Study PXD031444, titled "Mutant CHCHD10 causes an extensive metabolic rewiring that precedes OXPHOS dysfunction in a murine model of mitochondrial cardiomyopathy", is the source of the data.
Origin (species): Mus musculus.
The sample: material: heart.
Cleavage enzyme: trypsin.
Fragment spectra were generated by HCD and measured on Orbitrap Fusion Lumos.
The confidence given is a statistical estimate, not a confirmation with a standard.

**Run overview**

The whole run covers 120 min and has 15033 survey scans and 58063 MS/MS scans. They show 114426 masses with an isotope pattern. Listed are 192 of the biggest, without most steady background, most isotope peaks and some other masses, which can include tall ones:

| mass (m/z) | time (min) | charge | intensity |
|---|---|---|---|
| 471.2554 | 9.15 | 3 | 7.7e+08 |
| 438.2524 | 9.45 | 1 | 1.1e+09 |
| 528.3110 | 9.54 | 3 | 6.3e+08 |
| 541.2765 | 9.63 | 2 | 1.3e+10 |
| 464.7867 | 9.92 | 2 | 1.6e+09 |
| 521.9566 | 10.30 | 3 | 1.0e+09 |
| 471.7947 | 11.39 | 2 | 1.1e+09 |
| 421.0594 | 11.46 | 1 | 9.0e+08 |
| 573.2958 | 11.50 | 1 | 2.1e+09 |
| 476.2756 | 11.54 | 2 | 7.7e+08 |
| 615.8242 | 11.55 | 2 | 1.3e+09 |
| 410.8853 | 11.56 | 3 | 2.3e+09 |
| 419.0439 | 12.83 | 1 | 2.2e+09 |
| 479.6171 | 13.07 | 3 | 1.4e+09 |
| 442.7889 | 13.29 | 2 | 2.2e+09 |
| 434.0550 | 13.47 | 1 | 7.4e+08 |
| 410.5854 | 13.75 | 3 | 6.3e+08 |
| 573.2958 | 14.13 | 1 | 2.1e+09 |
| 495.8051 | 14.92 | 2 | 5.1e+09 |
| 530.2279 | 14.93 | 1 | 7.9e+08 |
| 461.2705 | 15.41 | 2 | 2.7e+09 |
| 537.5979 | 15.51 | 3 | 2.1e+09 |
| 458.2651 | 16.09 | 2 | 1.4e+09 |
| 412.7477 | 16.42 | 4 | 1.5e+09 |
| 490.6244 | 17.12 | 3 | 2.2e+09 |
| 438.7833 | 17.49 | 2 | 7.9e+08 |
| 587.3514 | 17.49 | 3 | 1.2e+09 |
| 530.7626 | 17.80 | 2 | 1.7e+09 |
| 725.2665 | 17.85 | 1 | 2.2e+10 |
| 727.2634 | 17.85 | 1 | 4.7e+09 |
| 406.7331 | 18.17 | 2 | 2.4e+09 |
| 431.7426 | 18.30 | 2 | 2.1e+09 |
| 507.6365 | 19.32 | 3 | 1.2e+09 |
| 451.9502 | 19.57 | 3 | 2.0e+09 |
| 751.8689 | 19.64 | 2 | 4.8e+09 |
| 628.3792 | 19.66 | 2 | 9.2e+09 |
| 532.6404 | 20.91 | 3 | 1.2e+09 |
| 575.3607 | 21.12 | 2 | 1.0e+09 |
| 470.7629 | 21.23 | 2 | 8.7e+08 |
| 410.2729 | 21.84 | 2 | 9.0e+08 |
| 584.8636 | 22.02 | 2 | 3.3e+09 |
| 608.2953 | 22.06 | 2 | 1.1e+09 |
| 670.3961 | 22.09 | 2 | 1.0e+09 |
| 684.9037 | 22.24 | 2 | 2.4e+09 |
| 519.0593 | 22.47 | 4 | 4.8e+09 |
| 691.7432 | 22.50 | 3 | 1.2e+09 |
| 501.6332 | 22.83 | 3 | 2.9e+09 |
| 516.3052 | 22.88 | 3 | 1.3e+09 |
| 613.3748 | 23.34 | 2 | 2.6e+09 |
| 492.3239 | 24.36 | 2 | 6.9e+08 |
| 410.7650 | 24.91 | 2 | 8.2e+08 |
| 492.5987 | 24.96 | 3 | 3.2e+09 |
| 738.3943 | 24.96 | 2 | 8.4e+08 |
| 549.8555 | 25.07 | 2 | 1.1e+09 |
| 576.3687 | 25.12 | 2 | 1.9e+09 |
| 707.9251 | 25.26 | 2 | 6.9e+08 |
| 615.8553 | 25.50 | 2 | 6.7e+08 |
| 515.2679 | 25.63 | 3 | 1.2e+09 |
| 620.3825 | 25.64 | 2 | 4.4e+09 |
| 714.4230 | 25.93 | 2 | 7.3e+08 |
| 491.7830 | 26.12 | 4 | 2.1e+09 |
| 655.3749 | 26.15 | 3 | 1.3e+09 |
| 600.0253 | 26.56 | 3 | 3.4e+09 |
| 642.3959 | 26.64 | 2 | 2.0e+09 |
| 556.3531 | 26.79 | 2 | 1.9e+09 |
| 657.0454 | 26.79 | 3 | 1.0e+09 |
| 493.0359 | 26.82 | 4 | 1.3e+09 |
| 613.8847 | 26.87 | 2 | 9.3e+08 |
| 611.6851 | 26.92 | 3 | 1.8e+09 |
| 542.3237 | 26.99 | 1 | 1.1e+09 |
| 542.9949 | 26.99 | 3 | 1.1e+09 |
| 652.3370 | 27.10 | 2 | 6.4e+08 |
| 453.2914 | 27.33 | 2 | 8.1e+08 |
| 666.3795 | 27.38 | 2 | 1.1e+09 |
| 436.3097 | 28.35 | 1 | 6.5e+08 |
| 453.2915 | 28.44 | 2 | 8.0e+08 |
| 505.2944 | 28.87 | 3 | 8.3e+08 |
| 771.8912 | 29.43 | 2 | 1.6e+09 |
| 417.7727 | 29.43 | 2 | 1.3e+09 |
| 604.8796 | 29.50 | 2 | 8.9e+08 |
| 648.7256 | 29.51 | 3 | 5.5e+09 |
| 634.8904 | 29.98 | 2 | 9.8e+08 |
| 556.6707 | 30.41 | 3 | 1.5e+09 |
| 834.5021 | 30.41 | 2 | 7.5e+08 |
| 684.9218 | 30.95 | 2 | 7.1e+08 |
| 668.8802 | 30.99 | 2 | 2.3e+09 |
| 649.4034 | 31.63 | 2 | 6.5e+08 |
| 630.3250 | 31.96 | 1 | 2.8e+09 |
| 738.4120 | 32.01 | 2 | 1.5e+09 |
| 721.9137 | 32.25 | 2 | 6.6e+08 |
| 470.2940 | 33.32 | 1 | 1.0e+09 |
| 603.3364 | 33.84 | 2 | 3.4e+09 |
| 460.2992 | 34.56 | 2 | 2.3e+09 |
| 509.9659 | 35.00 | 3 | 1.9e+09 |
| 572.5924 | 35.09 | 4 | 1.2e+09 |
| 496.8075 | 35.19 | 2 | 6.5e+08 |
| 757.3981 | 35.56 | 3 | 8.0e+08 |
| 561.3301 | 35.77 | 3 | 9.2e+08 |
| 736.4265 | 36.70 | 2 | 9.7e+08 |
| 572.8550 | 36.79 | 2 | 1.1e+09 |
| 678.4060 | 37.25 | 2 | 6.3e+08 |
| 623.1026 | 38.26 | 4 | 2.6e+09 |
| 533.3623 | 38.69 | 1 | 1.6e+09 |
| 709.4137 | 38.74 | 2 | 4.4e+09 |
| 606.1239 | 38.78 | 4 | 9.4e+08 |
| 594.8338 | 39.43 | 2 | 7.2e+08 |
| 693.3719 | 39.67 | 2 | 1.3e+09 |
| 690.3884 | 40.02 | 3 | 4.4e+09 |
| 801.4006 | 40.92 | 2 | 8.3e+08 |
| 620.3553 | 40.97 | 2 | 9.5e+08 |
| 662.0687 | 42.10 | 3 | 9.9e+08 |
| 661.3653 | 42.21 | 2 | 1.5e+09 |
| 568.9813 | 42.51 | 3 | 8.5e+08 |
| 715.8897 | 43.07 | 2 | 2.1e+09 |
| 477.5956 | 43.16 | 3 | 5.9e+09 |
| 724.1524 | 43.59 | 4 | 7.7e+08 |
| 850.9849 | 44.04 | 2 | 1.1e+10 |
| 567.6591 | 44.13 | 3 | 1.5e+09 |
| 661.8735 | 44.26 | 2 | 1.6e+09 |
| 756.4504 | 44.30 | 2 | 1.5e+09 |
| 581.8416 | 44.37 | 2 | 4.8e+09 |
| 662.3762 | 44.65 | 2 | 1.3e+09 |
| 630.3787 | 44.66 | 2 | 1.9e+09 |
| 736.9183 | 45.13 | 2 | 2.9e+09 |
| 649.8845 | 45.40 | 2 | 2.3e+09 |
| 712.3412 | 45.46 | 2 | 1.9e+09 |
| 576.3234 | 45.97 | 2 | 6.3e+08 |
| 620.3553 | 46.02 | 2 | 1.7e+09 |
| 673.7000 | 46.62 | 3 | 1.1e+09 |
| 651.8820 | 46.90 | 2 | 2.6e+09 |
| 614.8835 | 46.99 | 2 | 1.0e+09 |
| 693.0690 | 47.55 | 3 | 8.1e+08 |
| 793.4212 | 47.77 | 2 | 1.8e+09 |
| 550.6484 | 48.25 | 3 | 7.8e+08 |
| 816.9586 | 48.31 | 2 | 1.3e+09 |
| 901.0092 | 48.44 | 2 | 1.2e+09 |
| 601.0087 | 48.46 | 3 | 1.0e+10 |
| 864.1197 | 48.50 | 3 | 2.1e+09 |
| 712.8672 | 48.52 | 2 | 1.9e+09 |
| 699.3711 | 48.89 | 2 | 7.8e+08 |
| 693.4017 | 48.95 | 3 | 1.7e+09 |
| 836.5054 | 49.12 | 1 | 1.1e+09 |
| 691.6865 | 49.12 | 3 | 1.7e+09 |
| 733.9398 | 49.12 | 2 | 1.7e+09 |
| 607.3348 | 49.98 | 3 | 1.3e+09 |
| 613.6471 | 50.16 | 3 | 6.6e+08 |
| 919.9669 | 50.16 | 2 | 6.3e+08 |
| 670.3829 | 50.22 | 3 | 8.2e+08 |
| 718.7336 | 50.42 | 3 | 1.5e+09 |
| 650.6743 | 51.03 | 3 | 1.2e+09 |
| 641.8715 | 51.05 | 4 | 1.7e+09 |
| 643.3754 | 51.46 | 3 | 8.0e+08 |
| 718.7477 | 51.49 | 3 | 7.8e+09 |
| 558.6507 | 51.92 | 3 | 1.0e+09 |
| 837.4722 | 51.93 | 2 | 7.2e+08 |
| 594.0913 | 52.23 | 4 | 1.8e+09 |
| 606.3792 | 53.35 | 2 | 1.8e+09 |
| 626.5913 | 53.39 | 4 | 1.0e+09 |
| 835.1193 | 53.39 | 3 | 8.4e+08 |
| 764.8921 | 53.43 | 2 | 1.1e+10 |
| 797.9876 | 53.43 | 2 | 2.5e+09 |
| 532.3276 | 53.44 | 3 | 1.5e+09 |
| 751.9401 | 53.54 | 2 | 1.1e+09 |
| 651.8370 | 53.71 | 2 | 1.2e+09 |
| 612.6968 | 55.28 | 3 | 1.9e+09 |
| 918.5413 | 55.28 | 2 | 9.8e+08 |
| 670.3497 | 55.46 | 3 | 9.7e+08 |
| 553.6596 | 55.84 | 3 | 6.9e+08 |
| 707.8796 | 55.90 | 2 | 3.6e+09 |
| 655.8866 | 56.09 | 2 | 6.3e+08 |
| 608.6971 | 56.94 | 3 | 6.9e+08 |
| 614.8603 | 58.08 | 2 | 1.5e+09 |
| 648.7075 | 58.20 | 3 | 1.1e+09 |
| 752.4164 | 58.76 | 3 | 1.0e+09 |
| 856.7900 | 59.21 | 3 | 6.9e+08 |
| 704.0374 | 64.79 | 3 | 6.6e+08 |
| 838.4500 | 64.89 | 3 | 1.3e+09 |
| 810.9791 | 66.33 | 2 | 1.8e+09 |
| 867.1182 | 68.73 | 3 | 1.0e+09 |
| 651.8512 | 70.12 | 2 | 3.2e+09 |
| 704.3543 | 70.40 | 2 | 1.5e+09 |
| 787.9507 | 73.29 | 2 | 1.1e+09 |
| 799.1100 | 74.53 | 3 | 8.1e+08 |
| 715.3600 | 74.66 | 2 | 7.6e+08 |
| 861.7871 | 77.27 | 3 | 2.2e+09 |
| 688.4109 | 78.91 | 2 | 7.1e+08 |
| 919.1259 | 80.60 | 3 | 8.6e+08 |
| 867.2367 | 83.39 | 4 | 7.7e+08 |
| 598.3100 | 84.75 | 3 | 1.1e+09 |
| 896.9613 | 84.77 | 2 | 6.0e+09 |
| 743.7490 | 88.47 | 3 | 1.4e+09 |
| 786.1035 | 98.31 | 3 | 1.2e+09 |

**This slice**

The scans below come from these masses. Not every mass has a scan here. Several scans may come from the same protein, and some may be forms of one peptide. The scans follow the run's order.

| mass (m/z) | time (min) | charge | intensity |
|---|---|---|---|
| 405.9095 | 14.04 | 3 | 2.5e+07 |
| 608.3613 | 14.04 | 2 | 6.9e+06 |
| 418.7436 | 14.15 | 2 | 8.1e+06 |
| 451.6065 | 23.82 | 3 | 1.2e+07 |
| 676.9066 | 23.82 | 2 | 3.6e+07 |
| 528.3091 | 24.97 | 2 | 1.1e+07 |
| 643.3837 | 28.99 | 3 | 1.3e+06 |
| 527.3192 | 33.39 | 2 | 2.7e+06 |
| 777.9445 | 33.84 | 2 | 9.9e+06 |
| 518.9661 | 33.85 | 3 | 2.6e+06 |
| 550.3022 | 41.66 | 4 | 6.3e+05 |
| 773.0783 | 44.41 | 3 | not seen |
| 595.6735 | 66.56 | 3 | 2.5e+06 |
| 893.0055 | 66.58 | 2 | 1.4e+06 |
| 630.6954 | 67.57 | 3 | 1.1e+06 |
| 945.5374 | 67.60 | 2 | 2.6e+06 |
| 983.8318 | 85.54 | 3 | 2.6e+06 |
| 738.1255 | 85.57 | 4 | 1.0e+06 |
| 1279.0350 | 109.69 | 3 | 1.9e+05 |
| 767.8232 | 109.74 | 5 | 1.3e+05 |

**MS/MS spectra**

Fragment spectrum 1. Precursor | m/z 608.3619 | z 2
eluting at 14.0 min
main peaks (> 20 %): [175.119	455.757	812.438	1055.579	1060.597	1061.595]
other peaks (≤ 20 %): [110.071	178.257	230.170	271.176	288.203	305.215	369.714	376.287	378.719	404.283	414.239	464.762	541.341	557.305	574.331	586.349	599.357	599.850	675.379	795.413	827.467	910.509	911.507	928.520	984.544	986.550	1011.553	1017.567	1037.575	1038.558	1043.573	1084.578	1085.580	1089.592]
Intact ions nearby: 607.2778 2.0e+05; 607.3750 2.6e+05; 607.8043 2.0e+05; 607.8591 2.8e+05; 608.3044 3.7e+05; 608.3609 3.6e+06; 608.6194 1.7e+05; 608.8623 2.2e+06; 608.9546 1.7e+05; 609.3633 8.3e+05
Proposed sequence: [TMTpro]-VHTNATIR
Estimated probability: 0.99
From: Titin (Ttn, A2ASS6)
Ion assignments:
110.071,H immonium
175.119,y(1)+
271.176,y(2)-NH3+
288.203,y(2)+
305.215,cleaved tag
369.714,b(4)-H2O++
376.287,a(1)+
378.719,b(4)++
404.283,b(1)+
414.239,b(5)++
455.757,b(6)-H2O++
464.762,b(6)++
541.341,b(2)+
557.305,y(5)-NH3+
574.331,y(5)+
599.357,prec-H2O++
599.850,prec-NH3++
675.379,y(6)+
795.413,y(7)-NH3+
812.438,y(7)+
827.467,b(5)+
910.509,b(6)-H2O+
928.520,b(6)+

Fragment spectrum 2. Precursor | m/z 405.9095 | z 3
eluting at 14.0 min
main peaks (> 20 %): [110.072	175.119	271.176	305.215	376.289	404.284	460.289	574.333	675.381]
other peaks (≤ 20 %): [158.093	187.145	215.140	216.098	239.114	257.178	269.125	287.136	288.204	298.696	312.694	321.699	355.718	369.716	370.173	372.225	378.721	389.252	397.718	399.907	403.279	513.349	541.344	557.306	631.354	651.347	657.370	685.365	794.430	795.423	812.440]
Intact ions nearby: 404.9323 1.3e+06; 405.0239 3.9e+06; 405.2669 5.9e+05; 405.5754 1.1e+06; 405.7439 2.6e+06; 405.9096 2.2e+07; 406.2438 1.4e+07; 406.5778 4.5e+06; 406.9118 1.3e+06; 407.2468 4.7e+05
Same neutral mass as scan 1, at another charge and at about the same time. The peaks in common include scan 1's b(1)+, b(2)+, b(4)++, y(1)+, y(2)+, y(5)+, y(6)+ and y(7)+.
Proposed sequence: [TMTpro]-VHTNATIR
Estimated probability: 0.99
From: Titin (Ttn, A2ASS6)
Ion assignments:
110.072,H immonium
158.093,y(1)-NH3+
175.119,y(1)+
187.145,internal TI-CO
215.140,internal TI
216.098,internal TN
239.114,internal HT
269.125,internal TNA-H2O
271.176,b(2)++
287.136,internal TNA
288.204,y(2)+
305.215,cleaved tag
312.694,b(3)-H2O++
321.699,b(3)++
369.716,b(4)-H2O++
372.225,y(3)-NH3+
376.289,a(1)+
378.721,b(4)++
389.252,y(3)+
397.718,y(7)-H2O++
399.907,prec-H2O+++
404.284,b(1)+
460.289,y(4)+
513.349,a(2)+
541.344,b(2)+
557.306,y(5)-NH3+
574.333,y(5)+
657.370,y(6)-H2O+
675.381,y(6)+
794.430,y(7)-H2O+
812.440,y(7)+

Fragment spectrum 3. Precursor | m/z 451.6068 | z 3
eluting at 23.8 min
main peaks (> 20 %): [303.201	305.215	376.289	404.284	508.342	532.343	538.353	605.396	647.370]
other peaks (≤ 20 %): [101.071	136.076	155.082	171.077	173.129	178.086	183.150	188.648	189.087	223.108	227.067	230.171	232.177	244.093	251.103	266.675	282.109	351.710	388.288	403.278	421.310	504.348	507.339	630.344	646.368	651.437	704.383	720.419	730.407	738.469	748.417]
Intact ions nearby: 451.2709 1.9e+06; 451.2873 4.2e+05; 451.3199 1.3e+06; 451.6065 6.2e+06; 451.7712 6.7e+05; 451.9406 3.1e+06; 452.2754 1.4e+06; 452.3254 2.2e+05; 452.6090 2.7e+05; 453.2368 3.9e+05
Proposed sequence: [TMTpro]-VQDTPGK[TMTpro]
Estimated probability: 0.99
From: Titin (Ttn, A2ASS6)
Ion assignments:
101.071,Q immonium
155.082,internal PG
244.093,internal QD
303.201,y(3)++
305.215,cleaved tag
376.289,a(1)+
404.284,b(1)+
504.348,a(2)+
508.342,y(2)+
532.343,b(2)+
605.396,y(3)+
630.344,b(3)-NH3+
647.370,b(3)+
720.419,a(4)+
730.407,b(4)-H2O+
748.417,b(4)+

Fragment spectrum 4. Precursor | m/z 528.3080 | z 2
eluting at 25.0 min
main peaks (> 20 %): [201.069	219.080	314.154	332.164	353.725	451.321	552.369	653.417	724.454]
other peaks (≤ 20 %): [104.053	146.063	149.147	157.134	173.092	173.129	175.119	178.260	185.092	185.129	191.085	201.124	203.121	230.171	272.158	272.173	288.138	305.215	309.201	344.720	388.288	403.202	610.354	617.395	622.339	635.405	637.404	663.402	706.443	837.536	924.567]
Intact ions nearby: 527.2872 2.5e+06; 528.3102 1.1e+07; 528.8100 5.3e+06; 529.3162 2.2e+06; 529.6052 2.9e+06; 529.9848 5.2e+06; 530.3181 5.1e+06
Proposed sequence: MSIATTK[TMTpro]
Estimated probability: 0.99
From: Titin (Ttn, A2ASS6)
Ion assignments:
104.053,M immonium
157.134,internal IA-CO
173.092,internal AT
173.129,internal SI-CO
185.129,internal IA
191.085,a(2)+
201.069,b(2)-H2O+
201.124,internal SI
219.080,b(2)+
272.158,internal SIA
305.215,cleaved tag
314.154,b(3)-H2O+
332.164,b(3)+
353.725,y(4)-H2O++
403.202,b(4)+
451.321,y(1)+
552.369,y(2)+
635.405,y(3)-H2O+
653.417,y(3)+
706.443,y(4)-H2O+
724.454,y(4)+
837.536,y(5)+
924.567,y(6)+

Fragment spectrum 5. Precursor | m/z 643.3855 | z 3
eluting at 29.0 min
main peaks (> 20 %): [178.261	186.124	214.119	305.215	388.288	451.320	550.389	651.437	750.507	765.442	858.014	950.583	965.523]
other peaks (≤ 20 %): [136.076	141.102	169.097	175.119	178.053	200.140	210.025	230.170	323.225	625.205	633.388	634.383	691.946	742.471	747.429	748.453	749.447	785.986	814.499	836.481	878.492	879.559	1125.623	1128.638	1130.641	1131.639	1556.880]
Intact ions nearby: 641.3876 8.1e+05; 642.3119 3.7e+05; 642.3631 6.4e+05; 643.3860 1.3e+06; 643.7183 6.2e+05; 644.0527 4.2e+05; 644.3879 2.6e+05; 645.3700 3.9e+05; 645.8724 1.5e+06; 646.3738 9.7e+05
Proposed sequence: NVSGSTK[TMTpro]AEVTVK[TMTpro]
Estimated probability: 0.99
From: Titin (Ttn, A2ASS6)
Ion assignments:
186.124,a(2)+
214.119,b(2)+
305.215,cleaved tag
451.320,y(1)+
550.389,y(2)+
633.388,internal K[TMTpro]AE
651.437,y(3)+
691.946,y(7)++
742.471,y(8)++
750.507,y(4)+
785.986,y(9)++
814.499,y(10)++
858.014,y(11)++
950.583,y(6)+

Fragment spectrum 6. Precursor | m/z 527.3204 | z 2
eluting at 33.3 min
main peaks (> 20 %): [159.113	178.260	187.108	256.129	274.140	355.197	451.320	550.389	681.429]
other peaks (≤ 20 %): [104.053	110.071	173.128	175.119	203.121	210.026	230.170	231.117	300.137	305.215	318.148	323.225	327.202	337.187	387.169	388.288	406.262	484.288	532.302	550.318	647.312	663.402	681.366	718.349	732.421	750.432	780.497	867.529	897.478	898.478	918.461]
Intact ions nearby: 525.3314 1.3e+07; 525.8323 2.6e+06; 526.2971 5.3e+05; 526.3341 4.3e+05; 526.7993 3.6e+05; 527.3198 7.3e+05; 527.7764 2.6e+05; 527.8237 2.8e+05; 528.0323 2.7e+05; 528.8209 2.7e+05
Proposed sequence: SVSVMVK[TMTpro]
Estimated probability: 0.99
From: Titin (Ttn, A2ASS6)
Ion assignments:
104.053,M immonium
159.113,a(2)+
187.108,b(2)+
203.121,internal VM-CO
231.117,internal VM
256.129,b(3)-H2O+
274.140,b(3)+
300.137,internal SVM-H2O
305.215,cleaved tag
318.148,internal SVM
355.197,b(4)-H2O+
451.320,y(1)+
550.389,y(2)+
681.429,y(3)+
780.497,y(4)+
867.529,y(5)+

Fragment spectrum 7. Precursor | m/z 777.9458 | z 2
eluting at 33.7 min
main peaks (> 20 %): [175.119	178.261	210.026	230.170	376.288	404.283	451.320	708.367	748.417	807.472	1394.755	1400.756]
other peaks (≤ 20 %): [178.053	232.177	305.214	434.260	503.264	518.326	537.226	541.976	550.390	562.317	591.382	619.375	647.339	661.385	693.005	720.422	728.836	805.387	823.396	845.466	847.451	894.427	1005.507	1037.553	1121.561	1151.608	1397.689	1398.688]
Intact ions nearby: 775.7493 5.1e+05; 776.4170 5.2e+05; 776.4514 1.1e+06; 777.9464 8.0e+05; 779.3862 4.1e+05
Proposed sequence: [TMTpro]-VNTEPC[Carbamidomethyl]VK[TMTpro]
Estimated probability: 0.99
From: Titin (Ttn, A2ASS6)
Ion assignments:
305.214,cleaved tag
376.288,a(1)+
404.283,b(1)+
451.320,y(1)+
518.326,b(2)+
550.390,y(2)+
591.382,a(3)+
619.375,b(3)+
720.422,a(4)+
748.417,b(4)+
807.472,y(4)+
845.466,b(5)+
1005.507,b(6)+
1037.553,y(6)+
1151.608,y(7)+

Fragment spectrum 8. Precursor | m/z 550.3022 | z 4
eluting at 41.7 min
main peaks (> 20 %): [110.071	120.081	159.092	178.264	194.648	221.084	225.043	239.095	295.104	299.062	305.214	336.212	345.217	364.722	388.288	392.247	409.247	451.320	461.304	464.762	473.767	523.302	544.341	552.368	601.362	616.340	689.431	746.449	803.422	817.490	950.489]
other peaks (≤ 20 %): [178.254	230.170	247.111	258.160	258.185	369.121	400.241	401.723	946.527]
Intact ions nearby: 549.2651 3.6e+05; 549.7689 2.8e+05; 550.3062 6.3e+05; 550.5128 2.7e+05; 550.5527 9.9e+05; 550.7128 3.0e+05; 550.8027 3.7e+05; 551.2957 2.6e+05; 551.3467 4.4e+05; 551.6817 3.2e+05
Proposed sequence: QK[TMTpro]GSDFWVEAGHTK[TMTpro]
Estimated probability: 0.99
From: Titin (Ttn, A2ASS6)
Ion assignments:
110.071,H immonium
120.081,F immonium
159.092,W immonium
305.214,cleaved tag
336.212,y(3)-H2O++
345.217,y(3)++
364.722,y(4)-H2O++
400.241,y(5)-H2O++
401.723,b(5)-H2O++
409.247,y(5)++
451.320,y(1)+
464.762,y(6)-H2O++
473.767,y(6)++
523.302,y(7)++
544.341,b(2)-NH3+
552.368,y(2)+
601.362,b(3)-NH3+
616.340,y(8)++
689.431,y(3)+
746.449,y(4)+
803.422,b(5)-NH3+
817.490,y(5)+
946.527,y(6)+
950.489,b(6)-NH3+

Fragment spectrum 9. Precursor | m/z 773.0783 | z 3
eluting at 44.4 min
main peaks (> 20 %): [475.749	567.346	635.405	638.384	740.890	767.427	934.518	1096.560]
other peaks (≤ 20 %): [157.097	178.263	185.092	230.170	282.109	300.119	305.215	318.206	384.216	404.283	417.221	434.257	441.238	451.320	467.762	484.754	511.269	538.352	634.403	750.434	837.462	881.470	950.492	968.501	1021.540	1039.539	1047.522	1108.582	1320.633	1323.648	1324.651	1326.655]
Proposed sequence: [TMTpro]-VYAENSAGLSSPSDPSK[TMTpro]
Estimated probability: 0.99
From: Titin (Ttn, A2ASS6)
Ion assignments:
157.097,internal SP-CO
185.092,internal SP
282.109,internal PSD-H2O
300.119,internal PSD
305.215,cleaved tag
318.206,y(3)++
404.283,b(1)+
451.320,y(1)+
467.762,y(6)++
538.352,y(2)+
567.346,b(2)+
635.405,y(3)+
638.384,b(3)+
750.434,y(4)+
767.427,b(4)+
837.462,y(5)+
881.470,b(5)+
934.518,y(6)+
950.492,b(6)-H2O+
968.501,b(6)+
1021.540,y(7)+
1039.539,b(7)+
1096.560,b(8)+
1108.582,y(8)+

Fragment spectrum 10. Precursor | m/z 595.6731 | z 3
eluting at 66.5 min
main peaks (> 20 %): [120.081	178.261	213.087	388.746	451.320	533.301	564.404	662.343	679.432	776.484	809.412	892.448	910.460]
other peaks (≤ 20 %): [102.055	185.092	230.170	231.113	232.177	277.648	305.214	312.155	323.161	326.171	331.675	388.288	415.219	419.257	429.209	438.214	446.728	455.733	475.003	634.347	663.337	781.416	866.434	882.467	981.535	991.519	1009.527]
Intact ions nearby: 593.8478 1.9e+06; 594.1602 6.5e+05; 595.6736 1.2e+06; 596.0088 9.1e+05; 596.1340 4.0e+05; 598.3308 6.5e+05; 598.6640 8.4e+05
Proposed sequence: [TMTpro]-NNEFTVPDLK[TMTpro]
Estimated probability: 0.99
From: Titin (Ttn, A2ASS6)
Ion assignments:
102.055,E immonium
120.081,F immonium
185.092,internal PD-CO
213.087,internal PD
305.214,cleaved tag
312.155,internal VPD
326.171,internal PDL
388.746,y(4)++
419.257,b(1)+
451.320,y(1)+
533.301,b(2)+
564.404,y(2)+
634.347,a(3)+
662.343,b(3)+
679.432,y(3)+
776.484,y(4)+
781.416,a(4)+
809.412,b(4)+
882.467,a(5)+
892.448,b(5)-H2O+
910.460,b(5)+
981.535,a(6)+
991.519,b(6)-H2O+
1009.527,b(6)+

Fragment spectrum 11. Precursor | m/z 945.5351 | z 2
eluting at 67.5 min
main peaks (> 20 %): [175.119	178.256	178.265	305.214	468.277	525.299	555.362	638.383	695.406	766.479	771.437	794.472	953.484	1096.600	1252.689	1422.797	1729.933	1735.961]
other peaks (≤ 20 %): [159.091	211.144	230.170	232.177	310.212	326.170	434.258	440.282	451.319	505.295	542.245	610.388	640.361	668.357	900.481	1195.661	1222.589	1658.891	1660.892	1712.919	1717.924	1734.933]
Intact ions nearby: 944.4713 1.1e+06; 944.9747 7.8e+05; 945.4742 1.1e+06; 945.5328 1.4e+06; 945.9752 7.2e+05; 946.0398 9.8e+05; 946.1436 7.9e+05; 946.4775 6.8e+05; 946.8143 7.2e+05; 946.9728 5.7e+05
Proposed sequence: [TMTpro]-YGLGVPVESEPIVAR
Estimated probability: 0.99
From: Titin (Ttn, A2ASS6)
Ion assignments:
175.119,y(1)+
211.144,internal PI
305.214,cleaved tag
310.212,internal PIV
326.170,internal PVE
440.282,a(1)+
468.277,b(1)+
525.299,b(2)+
542.245,internal PVESE
555.362,y(5)+
610.388,a(3)+
638.383,b(3)+
695.406,b(4)+
766.479,a(5)+
771.437,y(7)+
794.472,b(5)+
900.481,y(8)+
1096.600,y(10)+
1195.661,y(11)+
1252.689,y(12)+
1422.797,y(14)+

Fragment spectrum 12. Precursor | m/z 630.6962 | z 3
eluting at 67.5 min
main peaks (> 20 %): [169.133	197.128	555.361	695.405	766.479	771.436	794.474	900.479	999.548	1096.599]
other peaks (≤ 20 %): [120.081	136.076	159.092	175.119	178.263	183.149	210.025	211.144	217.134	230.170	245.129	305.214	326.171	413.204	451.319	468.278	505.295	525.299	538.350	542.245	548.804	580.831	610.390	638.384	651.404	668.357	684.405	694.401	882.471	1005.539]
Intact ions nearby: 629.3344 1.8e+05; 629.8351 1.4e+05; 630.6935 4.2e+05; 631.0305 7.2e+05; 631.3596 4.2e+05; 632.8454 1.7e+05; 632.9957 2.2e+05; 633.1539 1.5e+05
Same neutral mass as scan 11, in a different charge state and at about the same time. Recurring here: scan 11's b(3)+, b(4)+, b(5)+, y(1)+, y(5)+, y(7)+, y(8)+ and y(10)+.
Proposed sequence: [TMTpro]-YGLGVPVESEPIVAR
Estimated probability: 0.99
From: Titin (Ttn, A2ASS6)
Ion assignments:
136.076,Y immonium
169.133,internal VP-CO
175.119,y(1)+
183.149,internal PI-CO
197.128,internal VP
211.144,internal PI
305.214,cleaved tag
326.171,internal PVE
413.204,internal PVES
468.278,b(1)+
525.299,b(2)+
542.245,internal PVESE
548.804,y(10)++
555.361,y(5)+
610.390,a(3)+
638.384,b(3)+
684.405,y(6)+
695.405,b(4)+
766.479,a(5)+
771.436,y(7)+
794.474,b(5)+
882.471,y(8)-H2O+
900.479,y(8)+
999.548,y(9)+
1096.599,y(10)+

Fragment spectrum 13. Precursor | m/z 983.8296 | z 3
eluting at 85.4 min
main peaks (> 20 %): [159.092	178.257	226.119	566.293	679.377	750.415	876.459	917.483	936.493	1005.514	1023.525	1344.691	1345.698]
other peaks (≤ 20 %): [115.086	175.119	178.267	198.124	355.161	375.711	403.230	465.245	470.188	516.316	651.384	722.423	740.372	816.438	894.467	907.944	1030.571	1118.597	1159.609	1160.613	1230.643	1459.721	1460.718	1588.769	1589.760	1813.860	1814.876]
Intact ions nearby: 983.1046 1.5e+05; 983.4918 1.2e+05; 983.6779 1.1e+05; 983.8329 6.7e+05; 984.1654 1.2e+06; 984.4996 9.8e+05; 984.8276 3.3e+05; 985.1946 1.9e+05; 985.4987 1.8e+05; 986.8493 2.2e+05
Proposed sequence: [TMTpro]-C[Carbamidomethyl]TLAWSLPQEDGGAEITHYIVER
Estimated probability: 0.99
From: Titin (Ttn, A2ASS6)
Ion assignments:
159.092,W immonium
175.119,y(1)+
198.124,internal PQ-CO
226.119,internal PQ
355.161,internal PQE
403.230,y(3)+
465.245,b(1)+
470.188,internal PQED
516.316,y(4)+
566.293,b(2)+
651.384,a(3)+
679.377,b(3)+
722.423,a(4)+
750.415,b(4)+
816.438,y(6)+
917.483,y(7)+
936.493,b(5)+
1005.514,b(6)-H2O+
1023.525,b(6)+
1030.571,y(8)+
1118.597,b(7)-H2O+
1159.609,y(9)+
1160.613,y(9)+ iso1
1230.643,y(10)+
1344.691,y(12)+
1345.698,y(12)+ iso1
1459.721,y(13)+
1460.718,y(13)+ iso1
1588.769,y(14)+
1589.760,y(14)+ iso1
1813.860,y(16)+
1814.876,y(16)+ iso1

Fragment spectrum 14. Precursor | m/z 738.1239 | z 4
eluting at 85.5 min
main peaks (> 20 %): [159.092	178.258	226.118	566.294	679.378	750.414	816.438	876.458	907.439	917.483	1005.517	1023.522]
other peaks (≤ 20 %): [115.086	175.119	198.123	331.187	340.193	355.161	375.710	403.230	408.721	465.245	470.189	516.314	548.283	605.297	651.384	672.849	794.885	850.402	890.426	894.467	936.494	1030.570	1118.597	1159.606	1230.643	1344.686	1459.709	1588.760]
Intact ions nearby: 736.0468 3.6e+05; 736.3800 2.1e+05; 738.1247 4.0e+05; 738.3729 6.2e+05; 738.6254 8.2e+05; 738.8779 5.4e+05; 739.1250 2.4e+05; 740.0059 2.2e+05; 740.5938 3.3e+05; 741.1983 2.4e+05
The same neutral mass as scan 13, in a different charge state and at about the same time. The peaks in common include scan 13's y(6)+, y(7)+, y(8)+, y(9)+, y(10)+, y(12)+, y(13)+ and y(14)+.
Proposed sequence: [TMTpro]-C[Carbamidomethyl]TLAWSLPQEDGGAEITHYIVER
Estimated probability: 0.99
From: Titin (Ttn, A2ASS6)
Ion assignments:
159.092,W immonium
175.119,y(1)+
198.123,internal PQ-CO
226.118,internal PQ
331.187,y(5)-H2O++
340.193,y(5)++
355.161,internal PQE
403.230,y(3)+
408.721,y(6)++
465.245,b(1)+
470.189,internal PQED
516.314,y(4)+
548.283,b(2)-H2O+
566.294,b(2)+
605.297,y(16)+++
651.384,a(3)+
672.849,y(12)++
679.378,b(3)+
750.414,b(4)+
794.885,y(14)++
816.438,y(6)+
850.402,y(15)-NH3++
907.439,y(16)++
917.483,y(7)+
936.494,b(5)+
1005.517,b(6)-H2O+
1023.522,b(6)+
1030.570,y(8)+
1118.597,b(7)-H2O+
1159.606,y(9)+
1230.643,y(10)+
1344.686,y(12)+
1459.709,y(13)+
1588.760,y(14)+

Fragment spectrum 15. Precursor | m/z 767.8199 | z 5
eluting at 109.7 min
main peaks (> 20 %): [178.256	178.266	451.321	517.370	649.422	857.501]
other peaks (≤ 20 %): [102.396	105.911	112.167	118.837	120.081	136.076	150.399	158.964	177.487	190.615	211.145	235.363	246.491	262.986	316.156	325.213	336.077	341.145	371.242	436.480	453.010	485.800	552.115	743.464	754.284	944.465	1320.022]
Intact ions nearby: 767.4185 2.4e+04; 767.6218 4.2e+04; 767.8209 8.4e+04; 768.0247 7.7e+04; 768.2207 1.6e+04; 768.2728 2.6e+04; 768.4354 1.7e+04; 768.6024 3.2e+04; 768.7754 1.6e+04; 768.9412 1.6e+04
Proposed sequence: [TMTpro]-VLPENIYGIGEPC[Carbamidomethyl]ETSDAVLVSEVPLVPTK[TMTpro] as its M+1 isotope
Estimated probability: 0.60
From: Titin (Ttn, A2ASS6), if the peptide is right
Ion assignments:
136.076,Y immonium
325.213,y(3)++
341.145,internal PEN
451.321,y(1)+
517.370,b(2)+
649.422,y(3)+
743.464,b(4)+
857.501,b(5)+

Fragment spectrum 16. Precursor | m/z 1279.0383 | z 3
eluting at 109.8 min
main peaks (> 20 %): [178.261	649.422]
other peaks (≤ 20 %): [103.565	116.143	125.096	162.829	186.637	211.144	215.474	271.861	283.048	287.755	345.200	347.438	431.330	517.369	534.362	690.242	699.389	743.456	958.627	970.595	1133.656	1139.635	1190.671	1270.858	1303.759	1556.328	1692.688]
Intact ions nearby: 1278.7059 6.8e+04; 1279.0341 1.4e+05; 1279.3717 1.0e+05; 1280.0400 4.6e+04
Proposed sequence: [TMTpro]-VLPENIYGIGEPC[Carbamidomethyl]ETSDAVLVSEVPLVPTK[TMTpro] as its M+1 isotope
Estimated probability: 0.90
From: Titin (Ttn, A2ASS6)
Ion assignments:
211.144,internal LP
517.369,b(2)+
534.362,y(2)-H2O+
649.422,y(3)+
690.242,internal PC[Carbamidomethyl]ETSD
743.456,b(4)+
958.627,y(6)+
970.595,b(6)+
1133.656,b(7)+
1190.671,b(8)+
1303.759,b(9)+

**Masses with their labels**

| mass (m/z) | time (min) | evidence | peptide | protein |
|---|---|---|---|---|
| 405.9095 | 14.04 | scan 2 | [TMTpro]-VHTNATIR | Ttn |
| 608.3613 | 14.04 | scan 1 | [TMTpro]-VHTNATIR | Ttn |
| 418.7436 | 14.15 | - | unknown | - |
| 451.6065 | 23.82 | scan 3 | [TMTpro]-VQDTPGK[TMTpro] | Ttn |
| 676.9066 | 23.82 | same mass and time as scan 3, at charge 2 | [TMTpro]-VQDTPGK[TMTpro] | Ttn |
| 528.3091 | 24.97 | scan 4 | MSIATTK[TMTpro] | Ttn |
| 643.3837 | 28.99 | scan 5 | NVSGSTK[TMTpro]AEVTVK[TMTpro] | Ttn |
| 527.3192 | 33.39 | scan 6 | SVSVMVK[TMTpro] | Ttn |
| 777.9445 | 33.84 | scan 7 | [TMTpro]-VNTEPC[Carbamidomethyl]VK[TMTpro] | Ttn |
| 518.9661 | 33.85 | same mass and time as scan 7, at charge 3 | [TMTpro]-VNTEPC[Carbamidomethyl]VK[TMTpro] | Ttn |
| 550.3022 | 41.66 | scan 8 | QK[TMTpro]GSDFWVEAGHTK[TMTpro] | Ttn |
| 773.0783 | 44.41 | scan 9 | [TMTpro]-VYAENSAGLSSPSDPSK[TMTpro] | Ttn |
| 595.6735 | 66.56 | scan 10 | [TMTpro]-NNEFTVPDLK[TMTpro] | Ttn |
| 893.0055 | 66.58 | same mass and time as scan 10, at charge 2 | [TMTpro]-NNEFTVPDLK[TMTpro] | Ttn |
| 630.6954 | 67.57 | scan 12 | [TMTpro]-YGLGVPVESEPIVAR | Ttn |
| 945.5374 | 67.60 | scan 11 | [TMTpro]-YGLGVPVESEPIVAR | Ttn |
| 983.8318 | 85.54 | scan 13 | [TMTpro]-C[Carbamidomethyl]TLAWSLPQEDGGAEITHYIVER | Ttn |
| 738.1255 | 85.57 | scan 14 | [TMTpro]-C[Carbamidomethyl]TLAWSLPQEDGGAEITHYIVER | Ttn |
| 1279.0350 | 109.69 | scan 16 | [TMTpro]-VLPENIYGIGEPC[Carbamidomethyl]ETSDAVLVSEVPLVPTK[TMTpro] as its M+1 isotope | Ttn |
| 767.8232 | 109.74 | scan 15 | [TMTpro]-VLPENIYGIGEPC[Carbamidomethyl]ETSDAVLVSEVPLVPTK[TMTpro] as its M+1 isotope (uncertain) | Ttn, if the peptide is right |

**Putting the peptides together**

- Scans 1, 2, 3, 4, 5, 6, 7, 8, 9, 10, 11, 12, 13, 14 and 16: 12 peptides of Titin (Ttn, A2ASS6). These scans cover residues 29620-29636, 29824-29843, 30092-30099, 30375-30388, 30483-30489, 30919-30925, 30946-30968, 31009-31023, 31180-31197 and 31400-31429 of its 35213 residues. Scan 15 may belong here too.